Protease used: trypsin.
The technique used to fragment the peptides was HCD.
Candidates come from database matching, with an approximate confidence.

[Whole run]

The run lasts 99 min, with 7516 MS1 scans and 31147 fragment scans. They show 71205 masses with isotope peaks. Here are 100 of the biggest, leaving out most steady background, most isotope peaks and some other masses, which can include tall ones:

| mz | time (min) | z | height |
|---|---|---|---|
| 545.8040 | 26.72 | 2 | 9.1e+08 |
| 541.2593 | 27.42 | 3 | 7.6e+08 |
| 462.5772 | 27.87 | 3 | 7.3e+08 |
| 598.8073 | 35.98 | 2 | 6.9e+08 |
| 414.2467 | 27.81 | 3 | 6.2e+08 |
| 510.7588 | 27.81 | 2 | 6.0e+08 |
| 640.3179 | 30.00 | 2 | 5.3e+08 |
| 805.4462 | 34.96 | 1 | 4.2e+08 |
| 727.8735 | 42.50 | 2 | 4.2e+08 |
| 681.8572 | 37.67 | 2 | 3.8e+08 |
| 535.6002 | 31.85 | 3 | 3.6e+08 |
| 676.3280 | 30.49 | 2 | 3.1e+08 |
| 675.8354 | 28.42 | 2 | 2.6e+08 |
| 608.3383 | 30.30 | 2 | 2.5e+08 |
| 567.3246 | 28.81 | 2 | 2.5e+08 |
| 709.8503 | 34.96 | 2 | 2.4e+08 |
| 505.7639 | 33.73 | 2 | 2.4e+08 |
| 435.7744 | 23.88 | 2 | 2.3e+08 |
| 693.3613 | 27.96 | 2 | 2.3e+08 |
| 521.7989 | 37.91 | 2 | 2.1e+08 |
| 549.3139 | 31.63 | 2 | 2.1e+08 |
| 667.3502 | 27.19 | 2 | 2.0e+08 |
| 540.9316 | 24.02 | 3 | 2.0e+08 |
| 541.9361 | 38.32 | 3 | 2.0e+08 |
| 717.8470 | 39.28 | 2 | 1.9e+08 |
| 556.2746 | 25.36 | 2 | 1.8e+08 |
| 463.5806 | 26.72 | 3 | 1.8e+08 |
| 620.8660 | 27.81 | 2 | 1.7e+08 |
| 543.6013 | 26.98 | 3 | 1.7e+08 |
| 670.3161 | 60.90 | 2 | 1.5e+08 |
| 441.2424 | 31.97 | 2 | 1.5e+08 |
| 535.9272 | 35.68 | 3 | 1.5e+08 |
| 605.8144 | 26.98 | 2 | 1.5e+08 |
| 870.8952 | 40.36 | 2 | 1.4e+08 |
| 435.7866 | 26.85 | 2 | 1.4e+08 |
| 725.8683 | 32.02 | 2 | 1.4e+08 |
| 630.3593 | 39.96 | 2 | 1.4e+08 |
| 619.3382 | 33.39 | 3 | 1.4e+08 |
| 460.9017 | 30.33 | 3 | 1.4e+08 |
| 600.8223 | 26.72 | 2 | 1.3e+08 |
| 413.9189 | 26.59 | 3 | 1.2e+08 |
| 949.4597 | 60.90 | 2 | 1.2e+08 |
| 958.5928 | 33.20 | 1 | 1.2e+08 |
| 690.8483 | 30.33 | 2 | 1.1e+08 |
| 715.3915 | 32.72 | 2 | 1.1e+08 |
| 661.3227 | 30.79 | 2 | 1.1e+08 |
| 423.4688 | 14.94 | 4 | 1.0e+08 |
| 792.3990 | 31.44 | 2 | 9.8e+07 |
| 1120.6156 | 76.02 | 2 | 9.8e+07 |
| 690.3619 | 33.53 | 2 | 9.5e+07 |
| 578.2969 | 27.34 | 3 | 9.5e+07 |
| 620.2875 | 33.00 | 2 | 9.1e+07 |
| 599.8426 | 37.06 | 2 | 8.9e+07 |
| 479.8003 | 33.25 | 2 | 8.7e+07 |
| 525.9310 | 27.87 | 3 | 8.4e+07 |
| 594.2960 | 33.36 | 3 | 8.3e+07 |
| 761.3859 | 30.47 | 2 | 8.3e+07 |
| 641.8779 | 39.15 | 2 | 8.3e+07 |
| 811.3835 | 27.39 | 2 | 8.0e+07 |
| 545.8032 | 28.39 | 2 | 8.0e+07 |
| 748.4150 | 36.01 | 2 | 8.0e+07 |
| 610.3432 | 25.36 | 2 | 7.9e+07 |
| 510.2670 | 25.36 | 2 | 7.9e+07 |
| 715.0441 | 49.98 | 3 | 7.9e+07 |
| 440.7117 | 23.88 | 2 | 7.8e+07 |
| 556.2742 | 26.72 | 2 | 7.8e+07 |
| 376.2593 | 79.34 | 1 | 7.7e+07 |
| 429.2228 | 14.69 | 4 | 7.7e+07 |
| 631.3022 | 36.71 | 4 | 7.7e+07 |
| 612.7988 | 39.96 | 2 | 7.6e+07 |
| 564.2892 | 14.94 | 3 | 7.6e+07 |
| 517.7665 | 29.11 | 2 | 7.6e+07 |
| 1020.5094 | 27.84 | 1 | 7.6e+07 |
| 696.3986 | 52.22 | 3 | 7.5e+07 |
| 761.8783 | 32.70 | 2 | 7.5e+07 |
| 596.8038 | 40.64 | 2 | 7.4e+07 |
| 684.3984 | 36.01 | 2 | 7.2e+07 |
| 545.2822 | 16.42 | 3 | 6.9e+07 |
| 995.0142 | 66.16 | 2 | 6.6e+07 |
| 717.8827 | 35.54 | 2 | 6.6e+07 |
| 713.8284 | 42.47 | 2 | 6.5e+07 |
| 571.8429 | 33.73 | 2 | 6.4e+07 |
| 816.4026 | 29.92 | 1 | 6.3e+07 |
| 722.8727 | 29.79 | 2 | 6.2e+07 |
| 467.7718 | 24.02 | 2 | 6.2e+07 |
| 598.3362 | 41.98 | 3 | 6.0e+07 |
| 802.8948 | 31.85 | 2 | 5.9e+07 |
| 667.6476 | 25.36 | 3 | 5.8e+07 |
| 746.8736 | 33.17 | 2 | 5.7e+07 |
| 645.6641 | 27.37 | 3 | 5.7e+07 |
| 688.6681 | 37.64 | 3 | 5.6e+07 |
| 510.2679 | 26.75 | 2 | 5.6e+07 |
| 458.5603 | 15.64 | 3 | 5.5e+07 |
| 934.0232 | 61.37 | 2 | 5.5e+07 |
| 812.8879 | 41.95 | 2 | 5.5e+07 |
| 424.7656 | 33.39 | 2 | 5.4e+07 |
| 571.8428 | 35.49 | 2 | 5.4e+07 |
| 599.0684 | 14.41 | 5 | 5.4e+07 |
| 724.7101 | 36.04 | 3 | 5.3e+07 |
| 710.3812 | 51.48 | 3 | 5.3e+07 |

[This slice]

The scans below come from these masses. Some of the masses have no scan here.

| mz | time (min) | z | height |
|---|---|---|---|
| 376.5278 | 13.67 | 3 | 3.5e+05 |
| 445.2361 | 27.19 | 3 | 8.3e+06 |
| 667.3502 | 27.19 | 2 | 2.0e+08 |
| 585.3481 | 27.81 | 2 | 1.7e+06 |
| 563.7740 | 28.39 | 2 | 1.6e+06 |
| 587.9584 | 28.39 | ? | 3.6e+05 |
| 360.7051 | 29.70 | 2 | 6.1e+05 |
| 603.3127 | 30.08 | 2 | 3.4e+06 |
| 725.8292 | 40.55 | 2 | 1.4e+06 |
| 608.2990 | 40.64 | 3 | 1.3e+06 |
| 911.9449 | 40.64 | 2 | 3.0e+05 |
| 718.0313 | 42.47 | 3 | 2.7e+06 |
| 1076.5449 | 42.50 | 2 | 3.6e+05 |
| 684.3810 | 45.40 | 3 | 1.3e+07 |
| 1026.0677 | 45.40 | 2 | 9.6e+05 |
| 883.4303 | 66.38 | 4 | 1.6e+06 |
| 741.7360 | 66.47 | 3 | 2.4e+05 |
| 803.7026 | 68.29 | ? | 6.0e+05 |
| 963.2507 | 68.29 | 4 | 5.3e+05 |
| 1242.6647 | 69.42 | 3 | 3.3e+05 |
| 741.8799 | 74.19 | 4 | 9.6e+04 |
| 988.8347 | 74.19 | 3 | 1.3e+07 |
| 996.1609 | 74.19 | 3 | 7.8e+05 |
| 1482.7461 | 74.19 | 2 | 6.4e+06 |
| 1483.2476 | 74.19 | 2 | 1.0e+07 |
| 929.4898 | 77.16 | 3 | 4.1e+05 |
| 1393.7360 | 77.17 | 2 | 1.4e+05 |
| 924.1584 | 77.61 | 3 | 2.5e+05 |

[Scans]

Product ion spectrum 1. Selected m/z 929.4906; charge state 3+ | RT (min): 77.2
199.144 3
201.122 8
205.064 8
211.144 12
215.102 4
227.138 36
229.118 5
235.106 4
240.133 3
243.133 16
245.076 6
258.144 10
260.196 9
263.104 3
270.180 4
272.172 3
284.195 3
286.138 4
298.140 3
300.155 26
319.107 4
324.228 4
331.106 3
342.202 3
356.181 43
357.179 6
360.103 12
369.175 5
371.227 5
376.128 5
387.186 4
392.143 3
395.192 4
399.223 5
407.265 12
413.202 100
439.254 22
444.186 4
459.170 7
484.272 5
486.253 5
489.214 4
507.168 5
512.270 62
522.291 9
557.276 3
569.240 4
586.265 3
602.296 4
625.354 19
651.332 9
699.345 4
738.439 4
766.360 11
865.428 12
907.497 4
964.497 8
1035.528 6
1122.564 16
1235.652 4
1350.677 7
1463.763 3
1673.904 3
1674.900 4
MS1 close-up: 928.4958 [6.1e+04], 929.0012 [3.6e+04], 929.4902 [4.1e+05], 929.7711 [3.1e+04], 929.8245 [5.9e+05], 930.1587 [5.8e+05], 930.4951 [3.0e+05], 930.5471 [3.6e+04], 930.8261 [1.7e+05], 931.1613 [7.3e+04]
Peptide candidates:
* (+42.01)-ALEGVLLGM(+15.99)GNPLLDISAVVDEDFLK - secure, 99%
Annotation: {"199.144": "a2+", "201.122": "int IS", "205.064": "int GM(+15.99)", "211.144": "int PL", "215.102": "int VD", "227.138": "b2+", "229.118": "int LD", "235.106": "int DF-CO", "240.133": "int SAV-H2O", "243.133": "int LE", "245.076": "int DE", "258.144": "int SAV", "260.196": "y2+", "263.104": "int DF", "270.180": "int GVL", "284.195": "int LLG", "286.138": "int EGV", "300.155": "int LEG", "319.107": "int M(+15.99)GN", "324.228": "int PLL", "342.202": "int LLD", "356.181": "b3+", "360.103": "int DED", "371.227": "int ISAV", "376.128": "int GM(+15.99)GN", "387.186": "int DISA", "392.143": "int EDF", "395.192": "b4-H2O+", "399.223": "int LEGV", "407.265": "y3+", "413.202": "b4+", "439.254": "int PLLD", "459.170": "int VDED", "484.272": "a5+", "507.168": "int DEDF", "512.270": "b5+", "522.291": "y4+", "625.354": "b6+", "651.332": "y5+", "738.439": "b7+", "766.360": "y6+", "865.428": "y7+", "964.497": "y8+", "1035.528": "y9+", "1122.564": "y10+", "1235.652": "y11+", "1350.677": "y12+", "1463.763": "y13+", "1673.904": "y15+", "1674.900": "y15+ M+1"}

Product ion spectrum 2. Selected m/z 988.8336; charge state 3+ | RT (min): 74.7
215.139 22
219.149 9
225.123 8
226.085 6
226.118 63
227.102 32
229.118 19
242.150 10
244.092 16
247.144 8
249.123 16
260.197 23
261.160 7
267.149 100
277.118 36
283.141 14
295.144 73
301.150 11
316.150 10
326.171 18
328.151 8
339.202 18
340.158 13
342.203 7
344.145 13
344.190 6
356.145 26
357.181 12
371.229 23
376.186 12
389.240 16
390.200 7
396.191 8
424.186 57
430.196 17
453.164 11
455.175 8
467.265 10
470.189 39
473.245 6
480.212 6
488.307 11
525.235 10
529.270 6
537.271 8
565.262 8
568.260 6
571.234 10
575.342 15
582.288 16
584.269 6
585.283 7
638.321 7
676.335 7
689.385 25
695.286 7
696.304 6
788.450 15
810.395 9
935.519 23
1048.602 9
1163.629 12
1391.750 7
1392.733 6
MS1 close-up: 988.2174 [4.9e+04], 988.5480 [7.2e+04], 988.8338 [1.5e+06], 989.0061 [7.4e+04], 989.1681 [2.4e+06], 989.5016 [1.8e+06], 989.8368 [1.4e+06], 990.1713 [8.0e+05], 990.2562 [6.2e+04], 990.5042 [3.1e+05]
Peptide candidates:
* FFEITPEENPQLQDLDIFVNSVEIK - secure, 99%
Annotation: {"215.139": "int IT", "219.149": "int FV-CO", "226.118": "int PQ", "227.102": "int PE", "229.118": "int DL", "242.150": "int QL", "244.092": "int EN", "247.144": "int FV", "249.123": "int FE-CO", "260.197": "y2+", "261.160": "int IF", "267.149": "a2+", "277.118": "int FE", "283.141": "int VNS-H2O", "295.144": "b2+", "301.150": "int VNS", "316.150": "int SVE", "328.151": "int TPE", "339.202": "int PQL", "342.203": "int LDI", "344.145": "int DLD", "356.145": "int PEE", "371.229": "y3-H2O+", "376.186": "int DIF", "389.240": "y3+", "390.200": "int FEI", "396.191": "a3+", "424.186": "b3+", "430.196": "int NSVE", "470.189": "int PEEN", "488.307": "y4+", "537.271": "b4+", "575.342": "y5+", "582.288": "int PQLQD", "638.321": "b5+", "689.385": "y6+", "788.450": "y7+", "935.519": "y8+", "1048.602": "y9+", "1163.629": "y10+", "1391.750": "y12+"}

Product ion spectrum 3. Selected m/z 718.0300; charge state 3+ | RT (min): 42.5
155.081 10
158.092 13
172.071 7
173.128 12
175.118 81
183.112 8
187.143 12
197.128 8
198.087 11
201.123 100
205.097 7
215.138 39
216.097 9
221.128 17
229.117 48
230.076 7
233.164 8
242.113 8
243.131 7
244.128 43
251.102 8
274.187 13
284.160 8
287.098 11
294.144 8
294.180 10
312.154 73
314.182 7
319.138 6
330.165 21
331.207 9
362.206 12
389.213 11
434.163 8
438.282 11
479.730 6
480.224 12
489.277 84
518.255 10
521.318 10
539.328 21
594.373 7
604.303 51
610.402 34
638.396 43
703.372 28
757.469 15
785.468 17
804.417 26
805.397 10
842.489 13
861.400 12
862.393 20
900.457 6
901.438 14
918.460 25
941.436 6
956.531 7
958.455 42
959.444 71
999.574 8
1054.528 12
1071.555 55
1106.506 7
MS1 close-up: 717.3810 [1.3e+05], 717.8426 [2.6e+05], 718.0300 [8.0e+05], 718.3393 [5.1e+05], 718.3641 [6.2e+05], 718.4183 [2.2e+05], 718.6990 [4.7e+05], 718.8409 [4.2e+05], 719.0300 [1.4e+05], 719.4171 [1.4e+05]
Peptide candidates:
* RPALTVFGNDYNTVDGTGVR - secure, 99%
Annotation: {"158.092": "y1-NH3+", "172.071": "int GN", "173.128": "int TV-CO", "175.118": "y1+", "183.112": "int TV-H2O", "187.143": "int LT-CO", "197.128": "int LT-H2O", "198.087": "int NT-H2O", "201.123": "int TV", "205.097": "int FG", "215.138": "int LT", "216.097": "int NT", "230.076": "int ND", "274.187": "y2+", "287.098": "int GND", "294.144": "y6-NH3++", "314.182": "y3-NH3+", "319.138": "int FGN", "331.207": "y3+", "434.163": "int FGND", "438.282": "b4+", "489.277": "y5+", "521.318": "b5-H2O+", "539.328": "b5+", "604.303": "y6+", "610.402": "a6+", "638.396": "b6+", "703.372": "y7+", "757.469": "a7+", "785.468": "b7+", "804.417": "y8+", "842.489": "b8+", "900.457": "y9-H2O+", "901.438": "y9-NH3+", "918.460": "y9+", "956.531": "b9+", "1054.528": "b10-NH3+", "1071.555": "b10+"}

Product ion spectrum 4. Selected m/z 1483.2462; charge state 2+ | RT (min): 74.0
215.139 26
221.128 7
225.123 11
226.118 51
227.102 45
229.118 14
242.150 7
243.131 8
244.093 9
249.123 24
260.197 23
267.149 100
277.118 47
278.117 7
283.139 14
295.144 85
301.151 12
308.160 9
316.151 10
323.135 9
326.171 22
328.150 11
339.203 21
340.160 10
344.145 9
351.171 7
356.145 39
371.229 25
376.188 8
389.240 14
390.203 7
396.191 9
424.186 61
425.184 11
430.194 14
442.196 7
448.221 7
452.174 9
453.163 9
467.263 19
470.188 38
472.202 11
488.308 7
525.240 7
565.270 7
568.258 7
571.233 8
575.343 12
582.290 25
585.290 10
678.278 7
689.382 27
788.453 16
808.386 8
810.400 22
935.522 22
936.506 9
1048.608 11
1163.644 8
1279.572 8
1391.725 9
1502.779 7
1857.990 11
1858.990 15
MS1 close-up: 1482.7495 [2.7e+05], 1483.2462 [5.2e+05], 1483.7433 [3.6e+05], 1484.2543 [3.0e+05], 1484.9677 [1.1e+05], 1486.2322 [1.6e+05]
Peptide candidates:
* FFEITPEENPQLQDLDIFVNSVEIK via the M+1 peak - favoured, 75%
* FFEITPEENPQ(+0.98)LQDLDIFVNSVEIK - outside chance, 5%
* FFEITPEENPQLQ(+0.98)DLDIFVNSVEIK - outside chance, 5%
Annotation, taking the likeliest candidate: {"260.197": "y2+", "267.149": "a2+", "283.139": "int VNS-H2O", "295.144": "b2+", "301.151": "int VNS", "316.151": "int SVE", "328.150": "int TPE", "339.203": "int PQL", "340.160": "int NPQ", "344.145": "int DLD", "356.145": "int PEE", "371.229": "y3-H2O+", "376.188": "int DIF", "389.240": "y3+", "390.203": "int FEI", "396.191": "a3+", "424.186": "b3+", "430.194": "int NSVE", "448.221": "int FVNS", "467.263": "int PQLQ", "470.188": "int PEEN", "472.202": "int QDLD", "488.308": "y4+", "575.343": "y5+", "582.290": "int PQLQD", "689.382": "y6+", "788.453": "y7+", "935.522": "y8+", "1048.608": "y9+", "1163.644": "y10+", "1391.725": "y12+", "1502.779": "y13-NH3+", "1857.990": "y16+", "1858.990": "y16+ M+1"}

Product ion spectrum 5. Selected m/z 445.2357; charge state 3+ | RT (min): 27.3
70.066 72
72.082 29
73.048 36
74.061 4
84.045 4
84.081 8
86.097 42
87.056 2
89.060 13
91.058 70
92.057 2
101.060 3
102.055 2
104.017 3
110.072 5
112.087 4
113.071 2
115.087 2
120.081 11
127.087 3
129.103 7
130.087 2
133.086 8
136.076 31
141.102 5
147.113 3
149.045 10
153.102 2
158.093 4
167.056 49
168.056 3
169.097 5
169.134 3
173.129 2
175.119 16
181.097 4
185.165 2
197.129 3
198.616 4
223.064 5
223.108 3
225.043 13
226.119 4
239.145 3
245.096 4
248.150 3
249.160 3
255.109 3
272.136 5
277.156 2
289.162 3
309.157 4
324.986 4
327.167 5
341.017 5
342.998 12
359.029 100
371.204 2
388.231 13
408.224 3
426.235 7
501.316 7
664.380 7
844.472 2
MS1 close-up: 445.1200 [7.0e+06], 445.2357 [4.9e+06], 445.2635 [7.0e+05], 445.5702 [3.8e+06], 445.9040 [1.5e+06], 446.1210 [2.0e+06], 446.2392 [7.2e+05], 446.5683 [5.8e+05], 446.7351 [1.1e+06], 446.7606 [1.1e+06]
Peptide candidates:
* VPAGTPM(+15.99)YLVNR - secure, 99%
Annotation: {"70.066": "imm(P)", "72.082": "imm(V)", "74.061": "imm(T)", "86.097": "imm(L/I)", "87.056": "imm(N)", "112.087": "imm(R-NH3)", "136.076": "imm(Y)", "158.093": "y1-NH3+", "169.134": "a2+", "175.119": "y1+", "197.129": "b2+", "226.119": "int PAG", "272.136": "y2-NH3+", "289.162": "y2+", "327.167": "int PAGT", "371.204": "y3-NH3+", "388.231": "y3+", "408.224": "b5-H2O+", "426.235": "b5+", "501.316": "y4+", "664.380": "y5+", "844.472": "y7-CH4SO+"}

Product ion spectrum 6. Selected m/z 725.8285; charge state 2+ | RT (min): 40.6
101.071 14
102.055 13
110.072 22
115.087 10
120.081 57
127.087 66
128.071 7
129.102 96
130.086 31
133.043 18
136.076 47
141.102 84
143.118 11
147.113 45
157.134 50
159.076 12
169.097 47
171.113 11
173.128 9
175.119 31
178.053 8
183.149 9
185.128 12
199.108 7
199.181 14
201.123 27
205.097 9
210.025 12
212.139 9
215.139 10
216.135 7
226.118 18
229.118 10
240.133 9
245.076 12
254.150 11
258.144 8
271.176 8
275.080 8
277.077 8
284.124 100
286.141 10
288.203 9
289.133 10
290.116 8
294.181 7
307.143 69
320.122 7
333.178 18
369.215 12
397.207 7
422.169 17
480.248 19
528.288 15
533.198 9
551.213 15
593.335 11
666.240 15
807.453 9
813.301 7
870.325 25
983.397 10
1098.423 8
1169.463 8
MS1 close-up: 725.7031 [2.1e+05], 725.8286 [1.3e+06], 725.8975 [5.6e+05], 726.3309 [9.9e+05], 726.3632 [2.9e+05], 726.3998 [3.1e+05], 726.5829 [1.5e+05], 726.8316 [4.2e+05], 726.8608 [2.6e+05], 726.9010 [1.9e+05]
Peptide candidates:
* AIPADLGFDEDC(+57.02)K - secure, 99%
Annotation: {"102.055": "imm(E)", "120.081": "imm(F)", "129.102": "y1-H2O+", "130.086": "y1-NH3+", "133.043": "imm(C(cam))", "147.113": "y1+", "157.134": "a2+", "185.128": "b2+", "284.124": "int PAD", "286.141": "int DLG", "289.133": "y2-H2O+", "290.116": "y2-NH3+", "307.143": "y2+", "320.122": "int GFD", "397.207": "int IPAD", "422.169": "y3+", "533.198": "y4-H2O+", "551.213": "y4+", "666.240": "y5+", "813.301": "y6+", "870.325": "y7+", "983.397": "y8+", "1098.423": "y9+", "1169.463": "y10+"}

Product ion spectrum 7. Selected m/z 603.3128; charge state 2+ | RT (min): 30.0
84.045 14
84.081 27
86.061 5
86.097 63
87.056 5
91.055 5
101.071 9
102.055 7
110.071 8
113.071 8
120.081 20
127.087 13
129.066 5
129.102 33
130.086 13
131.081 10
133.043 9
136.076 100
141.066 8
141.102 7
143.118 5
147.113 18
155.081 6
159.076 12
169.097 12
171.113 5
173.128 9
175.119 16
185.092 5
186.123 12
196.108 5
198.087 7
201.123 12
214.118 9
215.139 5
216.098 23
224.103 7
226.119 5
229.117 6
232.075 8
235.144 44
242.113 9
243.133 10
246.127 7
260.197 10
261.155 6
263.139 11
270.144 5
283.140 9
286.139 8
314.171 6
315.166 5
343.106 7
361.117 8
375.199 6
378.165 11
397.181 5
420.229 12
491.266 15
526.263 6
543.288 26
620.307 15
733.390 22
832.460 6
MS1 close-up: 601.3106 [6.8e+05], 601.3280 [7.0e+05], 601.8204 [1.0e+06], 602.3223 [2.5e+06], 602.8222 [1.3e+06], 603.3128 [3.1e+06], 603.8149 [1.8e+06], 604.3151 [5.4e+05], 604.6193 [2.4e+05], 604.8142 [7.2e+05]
Peptide candidates:
* GTTNVLEAC(+57.02)LK - secure, 99%
Annotation: {"84.045": "imm(E-H2O)", "84.081": "imm(K-NH3)", "86.097": "imm(L/I)", "87.056": "imm(N)", "102.055": "imm(E)", "129.102": "y1-H2O+", "130.086": "y1-NH3+", "131.081": "a2+", "133.043": "imm(C(cam))", "141.066": "b2-H2O+", "147.113": "y1+", "159.076": "b2+", "242.113": "b3-H2O+", "260.197": "y2+", "314.171": "int LEA", "315.166": "int TNV", "343.106": "int EAC(+57.02)-H2O", "361.117": "int EAC(+57.02)", "420.229": "y3+", "491.266": "y4+", "620.307": "y5+", "733.390": "y6+", "832.460": "y7+"}

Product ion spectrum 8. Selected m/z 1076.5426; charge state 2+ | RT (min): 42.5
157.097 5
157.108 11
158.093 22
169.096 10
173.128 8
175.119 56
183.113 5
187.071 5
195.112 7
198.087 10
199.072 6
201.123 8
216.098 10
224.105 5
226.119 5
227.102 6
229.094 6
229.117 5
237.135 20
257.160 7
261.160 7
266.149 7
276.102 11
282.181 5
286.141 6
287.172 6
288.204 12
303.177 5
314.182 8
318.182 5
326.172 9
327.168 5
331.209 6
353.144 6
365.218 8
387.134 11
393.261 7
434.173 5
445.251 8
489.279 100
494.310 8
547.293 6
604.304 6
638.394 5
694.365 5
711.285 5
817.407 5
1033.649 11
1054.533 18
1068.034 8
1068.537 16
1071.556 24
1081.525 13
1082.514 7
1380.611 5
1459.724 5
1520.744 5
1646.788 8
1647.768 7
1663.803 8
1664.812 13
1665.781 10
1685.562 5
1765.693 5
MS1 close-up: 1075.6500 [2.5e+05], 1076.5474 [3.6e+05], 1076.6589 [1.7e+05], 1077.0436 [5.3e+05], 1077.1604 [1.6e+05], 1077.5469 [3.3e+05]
Same neutral mass as scan 3, in a different charge state and at about the same time. The peaks in common include scan 3's b6+, b10+, y1+, y3+, y5+ and y6+.
Peptide candidates:
* RPALTVFGNDYNTVDGTGVR - probable, 90%
Annotation: {"157.097": "int GV", "157.108": "y1-H2O+", "158.093": "y1-NH3+", "169.096": "int PA", "173.128": "int TV-CO", "175.119": "y1+", "183.113": "int TV-H2O", "198.087": "int NT-H2O", "201.123": "int TV", "216.098": "int NT", "237.135": "b2-NH3+", "257.160": "y2-NH3+", "282.181": "int PAL", "314.182": "y3-NH3+", "331.209": "y3+", "489.279": "y5+", "604.304": "y6+", "638.394": "b6+", "1054.533": "b10-NH3+", "1068.034": "p-NH3++", "1068.537": "p-NH3++ M+1", "1071.556": "b10+", "1081.525": "y10+", "1646.788": "b15-NH3+", "1663.803": "b15+", "1664.812": "b15+ M+1"}

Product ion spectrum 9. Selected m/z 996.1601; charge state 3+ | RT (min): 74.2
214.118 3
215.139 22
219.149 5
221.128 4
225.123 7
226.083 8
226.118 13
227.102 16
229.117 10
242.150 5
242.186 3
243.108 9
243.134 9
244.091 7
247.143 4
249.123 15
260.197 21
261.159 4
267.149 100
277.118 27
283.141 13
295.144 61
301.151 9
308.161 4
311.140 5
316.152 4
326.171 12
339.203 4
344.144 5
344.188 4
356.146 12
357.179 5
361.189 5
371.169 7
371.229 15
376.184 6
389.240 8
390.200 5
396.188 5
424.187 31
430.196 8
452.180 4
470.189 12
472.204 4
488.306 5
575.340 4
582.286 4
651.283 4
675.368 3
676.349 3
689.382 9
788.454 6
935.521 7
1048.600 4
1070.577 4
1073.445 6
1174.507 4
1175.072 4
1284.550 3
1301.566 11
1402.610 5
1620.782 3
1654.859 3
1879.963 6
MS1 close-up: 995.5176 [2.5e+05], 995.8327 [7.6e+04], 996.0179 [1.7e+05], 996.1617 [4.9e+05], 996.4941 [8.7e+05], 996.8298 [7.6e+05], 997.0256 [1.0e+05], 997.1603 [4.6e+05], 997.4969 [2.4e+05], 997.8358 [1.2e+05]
Against scan 2, this peptide measures about 21.98 Da heavier. Recurring here: that scan's y2+, y3+, y4+, y5+, y6+, y7+, y8+ and y9+.
Peptide candidates:
* FFEITPEENPQLQDLDIFVNSVEIK plus a sodium ion in place of a proton (+21.982 Da), site not determined - probable, 90%
Annotation: {"214.118": "int VN", "215.139": "int IT", "219.149": "int FV-CO", "225.123": "int EI-H2O", "226.083": "int EN-H2O", "226.118": "int PQ", "227.102": "int PE", "229.117": "int LD", "242.150": "int QL", "242.186": "y2-H2O+", "243.134": "int EI", "244.091": "int EN", "247.143": "int FV", "249.123": "int FE-CO", "260.197": "y2+", "261.159": "int IF", "267.149": "a2+", "277.118": "int FE", "283.141": "int VNS-H2O", "295.144": "b2+", "301.151": "int VNS", "316.152": "int SVE", "339.203": "int PQL", "356.146": "int PEE", "361.189": "int FVN", "371.229": "y3-H2O+", "376.184": "int DIF", "389.240": "y3+", "390.200": "int FEI", "396.188": "a3+", "424.187": "b3+", "430.196": "int NSVE", "470.189": "int PEEN", "488.306": "y4+", "575.340": "y5+", "689.382": "y6+", "788.454": "y7+", "935.521": "y8+", "1048.600": "y9+", "1175.072": "y20++", "1654.859": "y14+", "1879.963": "y16+"}

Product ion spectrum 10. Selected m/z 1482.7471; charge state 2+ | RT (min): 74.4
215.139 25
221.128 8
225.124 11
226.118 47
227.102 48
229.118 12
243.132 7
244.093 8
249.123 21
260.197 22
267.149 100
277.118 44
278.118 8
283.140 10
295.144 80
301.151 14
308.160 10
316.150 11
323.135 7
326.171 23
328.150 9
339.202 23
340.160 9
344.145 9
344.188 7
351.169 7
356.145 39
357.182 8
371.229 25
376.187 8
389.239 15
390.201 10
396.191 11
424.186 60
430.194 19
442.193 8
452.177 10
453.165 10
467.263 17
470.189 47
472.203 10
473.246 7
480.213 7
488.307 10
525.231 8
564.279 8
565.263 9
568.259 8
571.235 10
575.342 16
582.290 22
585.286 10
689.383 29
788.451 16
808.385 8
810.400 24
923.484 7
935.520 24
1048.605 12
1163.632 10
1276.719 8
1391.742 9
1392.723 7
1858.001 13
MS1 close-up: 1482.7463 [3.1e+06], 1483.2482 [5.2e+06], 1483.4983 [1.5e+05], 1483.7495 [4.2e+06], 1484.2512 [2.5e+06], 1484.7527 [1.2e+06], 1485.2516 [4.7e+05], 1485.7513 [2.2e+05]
The same neutral mass as scan 2, at another charge and at about the same time. Recurring here: that scan's y4+, y5+, y6+, y7+, y8+, y9+, y10+ and y12+.
Peptide candidates:
* FFEITPEENPQLQDLDIFVNSVEIK - secure, 99%
Annotation: {"260.197": "y2+", "267.149": "a2+", "283.140": "int VNS-H2O", "295.144": "b2+", "301.151": "int VNS", "316.150": "int SVE", "328.150": "int TPE", "339.202": "int PQL", "340.160": "int NPQ", "344.145": "int DLD", "356.145": "int PEE", "371.229": "y3-H2O+", "376.187": "int DIF", "389.239": "y3+", "390.201": "int FEI", "396.191": "a3+", "424.186": "b3+", "430.194": "int NSVE", "467.263": "int PQLQ", "470.189": "int PEEN", "472.203": "int QDLD", "488.307": "y4+", "575.342": "y5+", "582.290": "int PQLQD", "689.383": "y6+", "788.451": "y7+", "935.520": "y8+", "1048.605": "y9+", "1163.632": "y10+", "1276.719": "y11+", "1391.742": "y12+", "1858.001": "y16+"}

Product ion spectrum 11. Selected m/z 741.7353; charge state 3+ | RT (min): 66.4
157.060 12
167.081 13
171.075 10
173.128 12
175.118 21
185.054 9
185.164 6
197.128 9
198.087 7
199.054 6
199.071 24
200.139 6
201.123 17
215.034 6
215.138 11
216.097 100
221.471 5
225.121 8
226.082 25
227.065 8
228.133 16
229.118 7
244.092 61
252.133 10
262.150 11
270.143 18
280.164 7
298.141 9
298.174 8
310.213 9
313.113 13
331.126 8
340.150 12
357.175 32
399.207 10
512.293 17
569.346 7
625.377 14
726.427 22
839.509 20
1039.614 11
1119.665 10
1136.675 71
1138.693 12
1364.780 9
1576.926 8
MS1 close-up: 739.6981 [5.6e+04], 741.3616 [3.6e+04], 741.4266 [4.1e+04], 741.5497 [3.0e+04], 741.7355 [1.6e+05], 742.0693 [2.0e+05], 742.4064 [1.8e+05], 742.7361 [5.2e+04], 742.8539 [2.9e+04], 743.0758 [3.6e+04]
Peptide candidates:
* NELSSINTN(+0.98)LPSLITILHSR - favoured, 75%
* NELSSIN(+0.98)TNLPSLITILHSR - outside chance, 15%
Annotation, taking the likeliest candidate: {"173.128": "int LS-CO", "175.118": "y1+", "197.128": "int IT-H2O", "200.139": "int IN-CO", "201.123": "int LS", "215.138": "int IT", "216.097": "a2+", "226.082": "b2-H2O+", "227.065": "b2-NH3+", "228.133": "int IN", "229.118": "int N(+0.98)L", "244.092": "b2+", "262.150": "y2+", "280.164": "int LPS-H2O", "298.174": "int LPS", "313.113": "int NTN(+0.98)-H2O", "331.126": "int NTN(+0.98)", "340.150": "b3-NH3+", "357.175": "b3+", "399.207": "y3+", "512.293": "y4+", "625.377": "y5+", "726.427": "y6+", "839.509": "y7+", "1039.614": "y9+", "1136.675": "y10+", "1364.780": "y12+"}

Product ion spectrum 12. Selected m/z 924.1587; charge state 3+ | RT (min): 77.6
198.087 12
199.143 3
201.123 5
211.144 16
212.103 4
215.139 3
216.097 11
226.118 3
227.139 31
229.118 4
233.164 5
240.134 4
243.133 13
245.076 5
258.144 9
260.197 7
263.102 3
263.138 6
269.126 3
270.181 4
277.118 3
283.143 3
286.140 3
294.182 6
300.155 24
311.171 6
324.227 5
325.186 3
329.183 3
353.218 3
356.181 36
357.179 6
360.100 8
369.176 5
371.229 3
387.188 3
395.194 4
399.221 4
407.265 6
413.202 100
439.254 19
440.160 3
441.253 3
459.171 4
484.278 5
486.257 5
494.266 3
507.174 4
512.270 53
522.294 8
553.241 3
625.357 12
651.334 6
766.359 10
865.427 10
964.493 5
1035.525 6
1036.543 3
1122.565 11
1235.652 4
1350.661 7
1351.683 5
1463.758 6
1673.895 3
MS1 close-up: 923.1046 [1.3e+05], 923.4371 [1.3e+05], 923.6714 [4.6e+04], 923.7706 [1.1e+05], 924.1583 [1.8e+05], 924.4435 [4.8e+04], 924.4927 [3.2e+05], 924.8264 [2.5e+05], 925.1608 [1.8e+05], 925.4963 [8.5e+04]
Relative to scan 1, this peptide measures about 16.00 Da lighter. The peaks in common include scan 1's y6+, y7+, y8+, y9+, y10+, y11+, y13+ and y15+.
Peptide candidates:
* (+42.01)-ALEGVLLGMGNPLLDISAVVDEDFLK - secure, 99%
Annotation: {"199.143": "a2+", "201.123": "int IS", "211.144": "int PL", "212.103": "int NP", "215.139": "int LE-CO", "227.139": "b2+", "229.118": "int LD", "240.134": "int SAV-H2O", "243.133": "int LE", "245.076": "int DE", "258.144": "int SAV", "260.197": "y2+", "263.102": "int DF", "269.126": "int GNP", "270.181": "int GVL", "286.140": "int EGV", "300.155": "int LEG", "324.227": "int PLL", "325.186": "int NPL", "356.181": "b3+", "360.100": "int DED", "371.229": "int ISAV", "387.188": "int DISA", "395.194": "b4-H2O+", "399.221": "int LEGV", "407.265": "y3+", "413.202": "b4+", "439.254": "int PLLD", "459.171": "int VDED", "484.278": "a5+", "507.174": "int DEDF", "512.270": "b5+", "522.294": "y4+", "625.357": "b6+", "651.334": "y5+", "766.359": "y6+", "865.427": "y7+", "964.493": "y8+", "1035.525": "y9+", "1122.565": "y10+", "1235.652": "y11+", "1463.758": "y13+", "1673.895": "y15+"}

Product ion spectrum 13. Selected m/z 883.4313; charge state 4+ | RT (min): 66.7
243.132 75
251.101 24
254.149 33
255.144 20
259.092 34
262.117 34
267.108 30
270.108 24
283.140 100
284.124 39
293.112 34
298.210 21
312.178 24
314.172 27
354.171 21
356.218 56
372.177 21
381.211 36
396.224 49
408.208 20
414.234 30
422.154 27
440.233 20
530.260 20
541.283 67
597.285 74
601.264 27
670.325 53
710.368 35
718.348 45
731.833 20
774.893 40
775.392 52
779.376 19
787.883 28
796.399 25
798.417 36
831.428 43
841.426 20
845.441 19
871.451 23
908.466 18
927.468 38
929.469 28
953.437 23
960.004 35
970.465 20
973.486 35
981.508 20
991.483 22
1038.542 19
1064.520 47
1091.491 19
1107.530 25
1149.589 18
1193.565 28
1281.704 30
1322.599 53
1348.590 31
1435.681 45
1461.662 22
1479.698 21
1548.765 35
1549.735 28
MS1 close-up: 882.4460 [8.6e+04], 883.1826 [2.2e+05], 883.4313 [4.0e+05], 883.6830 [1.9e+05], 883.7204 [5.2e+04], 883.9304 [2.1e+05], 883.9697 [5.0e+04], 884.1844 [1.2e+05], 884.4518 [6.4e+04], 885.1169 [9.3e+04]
Peptide candidates:
* N(+0.98)ILEAAFNTDYEEIEKVLLEEHEKETQHR via the M+2 peak - uncertain, 45%
* NILEAAFN(+0.98)TDYEEIEKVLLEEHEKETQHR via the M+2 peak - uncertain, 40%
* NILEAAFNTDYEEIEKVLLEEHEKETQHR via the M+3 peak - outside chance, 5%
Annotation, taking the likeliest candidate: {"312.178": "y2+", "314.172": "int LEA", "356.218": "int ILE", "372.177": "int EEI", "422.154": "int YEE", "440.233": "y3+", "541.283": "y4+", "597.285": "y9++", "670.325": "y5+", "718.348": "y11++", "774.893": "y12++", "775.392": "y12++ M+1", "798.417": "y6+", "927.468": "y7+", "1064.520": "y8+", "1193.565": "y9+", "1322.599": "y10+", "1435.681": "y11+", "1548.765": "y12+"}

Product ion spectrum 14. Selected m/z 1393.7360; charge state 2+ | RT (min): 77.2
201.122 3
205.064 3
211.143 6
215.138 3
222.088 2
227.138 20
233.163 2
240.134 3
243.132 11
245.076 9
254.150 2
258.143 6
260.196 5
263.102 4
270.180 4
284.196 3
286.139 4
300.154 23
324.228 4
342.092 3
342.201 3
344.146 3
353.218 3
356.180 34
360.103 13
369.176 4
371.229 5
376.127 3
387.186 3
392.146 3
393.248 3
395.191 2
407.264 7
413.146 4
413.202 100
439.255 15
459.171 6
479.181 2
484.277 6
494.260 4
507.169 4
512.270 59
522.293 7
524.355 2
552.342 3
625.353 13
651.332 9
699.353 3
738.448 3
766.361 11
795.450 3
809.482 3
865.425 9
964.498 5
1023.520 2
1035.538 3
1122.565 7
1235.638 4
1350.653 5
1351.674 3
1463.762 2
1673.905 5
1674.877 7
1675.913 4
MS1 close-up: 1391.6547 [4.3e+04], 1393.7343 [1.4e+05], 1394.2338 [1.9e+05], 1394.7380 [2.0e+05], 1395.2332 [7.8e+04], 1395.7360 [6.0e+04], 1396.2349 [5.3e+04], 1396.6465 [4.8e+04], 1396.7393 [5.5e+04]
Same neutral mass as scan 1, in a different charge state and at about the same time. Recurring here: that scan's y6+, y7+, y8+, y9+, y10+, y11+, y13+ and y15+.
Peptide candidates:
* (+42.01)-ALEGVLLGM(+15.99)GNPLLDISAVVDEDFLK - secure, 99%
Annotation: {"201.122": "int IS", "205.064": "int GM(+15.99)", "211.143": "int PL", "215.138": "int LE-CO", "227.138": "b2+", "240.134": "int SAV-H2O", "243.132": "int LE", "245.076": "int DE", "258.143": "int SAV", "260.196": "y2+", "263.102": "int DF", "270.180": "int GVL", "284.196": "int LLG", "286.139": "int EGV", "300.154": "int LEG", "324.228": "int PLL", "342.092": "int DED-H2O", "342.201": "int LLD", "344.146": "int VDE", "356.180": "b3+", "360.103": "int DED", "371.229": "int ISAV", "376.127": "int GM(+15.99)GN", "387.186": "int DISA", "392.146": "int EDF", "395.191": "b4-H2O+", "407.264": "y3+", "413.202": "b4+", "439.255": "int PLLD", "459.171": "int VDED", "484.277": "a5+", "494.260": "b5-H2O+", "507.169": "int DEDF", "512.270": "b5+", "522.293": "y4+", "552.342": "int PLLDI", "625.353": "b6+", "651.332": "y5+", "738.448": "b7+", "766.361": "y6+", "795.450": "b8+", "865.425": "y7+", "964.498": "y8+", "1035.538": "y9+", "1122.565": "y10+", "1235.638": "y11+", "1463.762": "y13+", "1673.905": "y15+"}

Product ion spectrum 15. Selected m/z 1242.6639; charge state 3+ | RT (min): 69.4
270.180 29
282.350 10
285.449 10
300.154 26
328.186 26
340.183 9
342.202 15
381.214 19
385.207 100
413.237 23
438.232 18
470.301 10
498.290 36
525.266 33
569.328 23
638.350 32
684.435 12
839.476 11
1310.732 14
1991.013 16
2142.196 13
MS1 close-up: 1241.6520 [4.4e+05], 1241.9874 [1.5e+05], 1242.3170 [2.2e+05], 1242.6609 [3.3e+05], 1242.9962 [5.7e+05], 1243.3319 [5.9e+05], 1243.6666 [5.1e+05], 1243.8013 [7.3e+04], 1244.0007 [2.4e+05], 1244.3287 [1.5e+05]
Peptide candidates:
* (+57.02)-VLDLAIPVNRPGQIQSFLLSGNQNQQSILSGFSK - outside chance, 20%
* (+57.02)-VLDLAIPVNRPGQLQSFLLSGNQNQQSILSGFSK - outside chance, 20%
* something else - uncertain, 60%
Annotation, taking the likeliest candidate: {"270.180": "b2+", "300.154": "int DLA", "342.202": "int LDL", "381.214": "y3+", "385.207": "b3+", "413.237": "int LDLA", "438.232": "y4+", "498.290": "b4+", "525.266": "y5+", "569.328": "b5+", "638.350": "y6+"}

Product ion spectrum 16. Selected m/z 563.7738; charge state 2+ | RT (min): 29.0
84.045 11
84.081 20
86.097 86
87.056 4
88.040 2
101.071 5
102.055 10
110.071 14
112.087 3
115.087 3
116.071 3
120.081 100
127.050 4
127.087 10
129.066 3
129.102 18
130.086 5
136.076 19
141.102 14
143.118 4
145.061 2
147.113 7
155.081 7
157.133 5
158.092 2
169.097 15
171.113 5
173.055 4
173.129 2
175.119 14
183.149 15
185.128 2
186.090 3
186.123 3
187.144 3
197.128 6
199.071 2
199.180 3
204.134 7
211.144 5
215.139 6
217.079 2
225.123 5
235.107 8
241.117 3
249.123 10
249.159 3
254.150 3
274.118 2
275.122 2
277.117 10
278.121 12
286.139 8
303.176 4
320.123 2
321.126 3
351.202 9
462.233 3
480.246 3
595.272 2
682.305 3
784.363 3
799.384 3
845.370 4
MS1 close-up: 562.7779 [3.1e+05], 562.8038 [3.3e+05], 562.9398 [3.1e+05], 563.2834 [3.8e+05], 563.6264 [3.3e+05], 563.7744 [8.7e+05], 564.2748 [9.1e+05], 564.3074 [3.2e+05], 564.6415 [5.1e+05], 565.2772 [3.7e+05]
Peptide candidates:
* APIYSN(+0.98)EFGK - secure, 98%
Annotation: {"84.045": "imm(E-H2O)", "84.081": "imm(K-NH3)", "86.097": "imm(L/I)", "102.055": "imm(E)", "120.081": "imm(F)", "129.102": "y1-H2O+", "130.086": "y1-NH3+", "136.076": "imm(Y)", "141.102": "a2+", "147.113": "y1+", "169.097": "b2+", "183.149": "int PI-CO", "186.123": "y2-H2O+", "204.134": "y2+", "211.144": "int PI", "249.123": "int EF-CO", "277.117": "int EF", "351.202": "y3+", "462.233": "y4-H2O+", "480.246": "y4+", "595.272": "y5+", "682.305": "y6+", "845.370": "y7+"}

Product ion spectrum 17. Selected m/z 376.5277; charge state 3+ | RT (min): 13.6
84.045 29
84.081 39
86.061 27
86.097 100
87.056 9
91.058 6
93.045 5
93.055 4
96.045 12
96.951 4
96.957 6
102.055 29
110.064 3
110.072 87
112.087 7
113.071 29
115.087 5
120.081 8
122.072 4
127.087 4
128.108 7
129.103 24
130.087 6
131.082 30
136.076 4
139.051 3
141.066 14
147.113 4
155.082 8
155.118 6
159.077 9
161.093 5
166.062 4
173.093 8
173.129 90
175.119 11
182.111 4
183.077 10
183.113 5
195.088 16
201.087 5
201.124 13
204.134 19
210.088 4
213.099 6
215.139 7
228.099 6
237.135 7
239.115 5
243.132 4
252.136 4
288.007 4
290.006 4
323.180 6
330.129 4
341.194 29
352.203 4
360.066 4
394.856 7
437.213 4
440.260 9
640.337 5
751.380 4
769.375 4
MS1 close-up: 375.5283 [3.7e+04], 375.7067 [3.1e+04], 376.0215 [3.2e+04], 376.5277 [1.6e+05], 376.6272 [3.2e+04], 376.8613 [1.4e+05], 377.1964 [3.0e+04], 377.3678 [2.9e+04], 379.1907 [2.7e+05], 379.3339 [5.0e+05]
Peptide candidates:
* GTSIEAEVHGK - secure, 99%
Annotation: {"84.045": "imm(E-H2O)", "84.081": "imm(K-NH3)", "86.097": "imm(L/I)", "102.055": "imm(E)", "110.072": "imm(H)", "129.103": "y1-H2O+", "130.087": "y1-NH3+", "131.082": "a2+", "141.066": "b2-H2O+", "147.113": "y1+", "159.077": "b2+", "204.134": "y2+", "228.099": "b3-H2O+", "323.180": "y3-H2O+", "330.129": "int EAE", "341.194": "y3+", "437.213": "int AEVH", "440.260": "y4+", "640.337": "y6+", "751.380": "y7-H2O+", "769.375": "y7+"}

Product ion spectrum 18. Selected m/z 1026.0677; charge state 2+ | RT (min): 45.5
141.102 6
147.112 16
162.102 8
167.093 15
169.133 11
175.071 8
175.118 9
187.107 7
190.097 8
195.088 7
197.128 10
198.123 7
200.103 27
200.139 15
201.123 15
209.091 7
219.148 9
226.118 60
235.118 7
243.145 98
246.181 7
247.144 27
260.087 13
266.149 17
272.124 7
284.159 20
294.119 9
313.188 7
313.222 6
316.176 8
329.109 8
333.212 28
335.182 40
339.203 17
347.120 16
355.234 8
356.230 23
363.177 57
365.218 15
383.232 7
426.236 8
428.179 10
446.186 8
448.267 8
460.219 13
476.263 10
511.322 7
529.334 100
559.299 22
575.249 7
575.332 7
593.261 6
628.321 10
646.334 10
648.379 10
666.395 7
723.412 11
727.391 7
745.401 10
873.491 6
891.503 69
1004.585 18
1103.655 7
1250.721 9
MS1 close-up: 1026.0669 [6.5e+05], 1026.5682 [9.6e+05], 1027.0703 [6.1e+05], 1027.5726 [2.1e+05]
Peptide candidates:
* AK(+43.01)LSSGDVFVIPAGHPVSVK - probable, 85%
* (+43.01)-AKLSSGDVFVIPAGHPVSVK - outside chance, 5%
Annotation, taking the likeliest candidate: {"147.112": "y1+", "167.093": "int GH-CO", "169.133": "int PV-CO", "175.071": "int SS", "187.107": "int VS", "195.088": "int GH", "197.128": "int PV", "201.123": "int LS", "219.148": "int VF-CO", "226.118": "b2-NH3+", "235.118": "int HP", "243.145": "b2+", "246.181": "y2+", "247.144": "int VF", "260.087": "int SGD", "266.149": "int PVS-H2O", "272.124": "int GDV", "284.159": "int PVS", "333.212": "y3+", "339.203": "b3-NH3+", "347.120": "int SSGD", "356.230": "b3+", "363.177": "int PAGH", "426.236": "b4-NH3+", "511.322": "y5-H2O+", "529.334": "y5+", "559.299": "int PAGHPV", "648.379": "y6-H2O+", "666.395": "y6+", "723.412": "y7+", "873.491": "y9-H2O+", "891.503": "y9+", "1004.585": "y10+", "1103.655": "y11+", "1250.721": "y12+"}

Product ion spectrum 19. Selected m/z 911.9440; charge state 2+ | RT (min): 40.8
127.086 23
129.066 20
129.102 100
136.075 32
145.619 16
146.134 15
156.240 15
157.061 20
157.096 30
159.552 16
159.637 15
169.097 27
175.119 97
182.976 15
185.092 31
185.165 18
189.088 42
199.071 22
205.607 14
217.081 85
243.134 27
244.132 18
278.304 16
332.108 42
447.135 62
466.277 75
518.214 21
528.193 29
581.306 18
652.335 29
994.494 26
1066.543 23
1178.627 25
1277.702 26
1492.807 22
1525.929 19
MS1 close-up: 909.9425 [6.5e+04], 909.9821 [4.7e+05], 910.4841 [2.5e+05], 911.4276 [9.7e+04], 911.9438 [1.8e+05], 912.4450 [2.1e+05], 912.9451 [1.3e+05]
Peptide candidates:
* SEDDVVIANLDADKYR - secure, 99%
Annotation: {"136.075": "imm(Y)", "175.119": "y1+", "189.088": "a2+", "199.071": "b2-H2O+", "217.081": "b2+", "332.108": "b3+", "447.135": "b4+", "466.277": "y3+", "528.193": "b5-H2O+", "581.306": "y4+", "652.335": "y5+", "994.494": "y8+", "1178.627": "y10+"}

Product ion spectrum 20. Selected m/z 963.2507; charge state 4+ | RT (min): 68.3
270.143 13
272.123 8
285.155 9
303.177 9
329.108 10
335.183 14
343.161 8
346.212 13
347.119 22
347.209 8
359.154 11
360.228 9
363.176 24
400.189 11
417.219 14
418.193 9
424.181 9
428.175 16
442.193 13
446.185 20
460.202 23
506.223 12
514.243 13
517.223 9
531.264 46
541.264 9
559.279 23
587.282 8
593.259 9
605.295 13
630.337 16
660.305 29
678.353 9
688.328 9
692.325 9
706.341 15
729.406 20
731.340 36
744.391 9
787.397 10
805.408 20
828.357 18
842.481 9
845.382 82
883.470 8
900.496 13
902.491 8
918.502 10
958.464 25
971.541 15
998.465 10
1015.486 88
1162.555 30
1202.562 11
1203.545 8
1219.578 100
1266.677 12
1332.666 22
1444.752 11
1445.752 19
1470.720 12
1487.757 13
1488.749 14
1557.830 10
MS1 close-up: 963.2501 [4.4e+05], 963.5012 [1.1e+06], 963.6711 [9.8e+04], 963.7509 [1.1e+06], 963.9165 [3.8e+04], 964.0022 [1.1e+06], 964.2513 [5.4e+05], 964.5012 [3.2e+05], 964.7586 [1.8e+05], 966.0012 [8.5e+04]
Peptide candidates: no confident match

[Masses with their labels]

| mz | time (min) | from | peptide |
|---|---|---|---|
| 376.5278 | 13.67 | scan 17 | GTSIEAEVHGK |
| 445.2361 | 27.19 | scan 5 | VPAGTPM(+15.99)YLVNR |
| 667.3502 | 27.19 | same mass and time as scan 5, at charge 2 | VPAGTPM(+15.99)YLVNR |
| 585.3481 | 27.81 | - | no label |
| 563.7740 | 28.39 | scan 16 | APIYSN(+0.98)EFGK |
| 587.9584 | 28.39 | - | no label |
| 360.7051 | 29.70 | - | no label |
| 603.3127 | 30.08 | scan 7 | GTTNVLEAC(+57.02)LK |
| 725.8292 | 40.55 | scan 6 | AIPADLGFDEDC(+57.02)K |
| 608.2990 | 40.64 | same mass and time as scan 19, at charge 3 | SEDDVVIANLDADKYR |
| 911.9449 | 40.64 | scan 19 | SEDDVVIANLDADKYR |
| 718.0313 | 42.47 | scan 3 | RPALTVFGNDYNTVDGTGVR |
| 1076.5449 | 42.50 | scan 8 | RPALTVFGNDYNTVDGTGVR |
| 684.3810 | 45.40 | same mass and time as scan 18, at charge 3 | AK(+43.01)LSSGDVFVIPAGHPVSVK (site uncertain) |
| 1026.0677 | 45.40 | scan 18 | AK(+43.01)LSSGDVFVIPAGHPVSVK (site uncertain) |
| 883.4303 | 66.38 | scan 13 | N(+0.98)ILEAAFNTDYEEIEKVLLEEHEKETQHR via the M+2 peak (uncertain) |
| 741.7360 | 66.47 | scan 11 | NELSSINTN(+0.98)LPSLITILHSR (uncertain) |
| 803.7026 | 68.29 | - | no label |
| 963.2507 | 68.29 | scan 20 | no label |
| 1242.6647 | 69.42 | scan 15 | (+57.02)-VLDLAIPVNRPGQIQSFLLSGNQNQQSILSGFSK (only a guess) |
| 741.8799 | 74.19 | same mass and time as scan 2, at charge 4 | FFEITPEENPQLQDLDIFVNSVEIK |
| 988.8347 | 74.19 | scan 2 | FFEITPEENPQLQDLDIFVNSVEIK |
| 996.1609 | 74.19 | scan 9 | FFEITPEENPQLQDLDIFVNSVEIK + a sodium ion in place of a proton (+21.982 Da) (site open) |
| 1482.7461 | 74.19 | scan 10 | FFEITPEENPQLQDLDIFVNSVEIK |
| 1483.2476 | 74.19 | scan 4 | FFEITPEENPQLQDLDIFVNSVEIK via the M+1 peak (modification uncertain) |
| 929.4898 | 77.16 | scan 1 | (+42.01)-ALEGVLLGM(+15.99)GNPLLDISAVVDEDFLK |
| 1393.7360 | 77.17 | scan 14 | (+42.01)-ALEGVLLGM(+15.99)GNPLLDISAVVDEDFLK |
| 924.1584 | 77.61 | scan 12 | (+42.01)-ALEGVLLGMGNPLLDISAVVDEDFLK |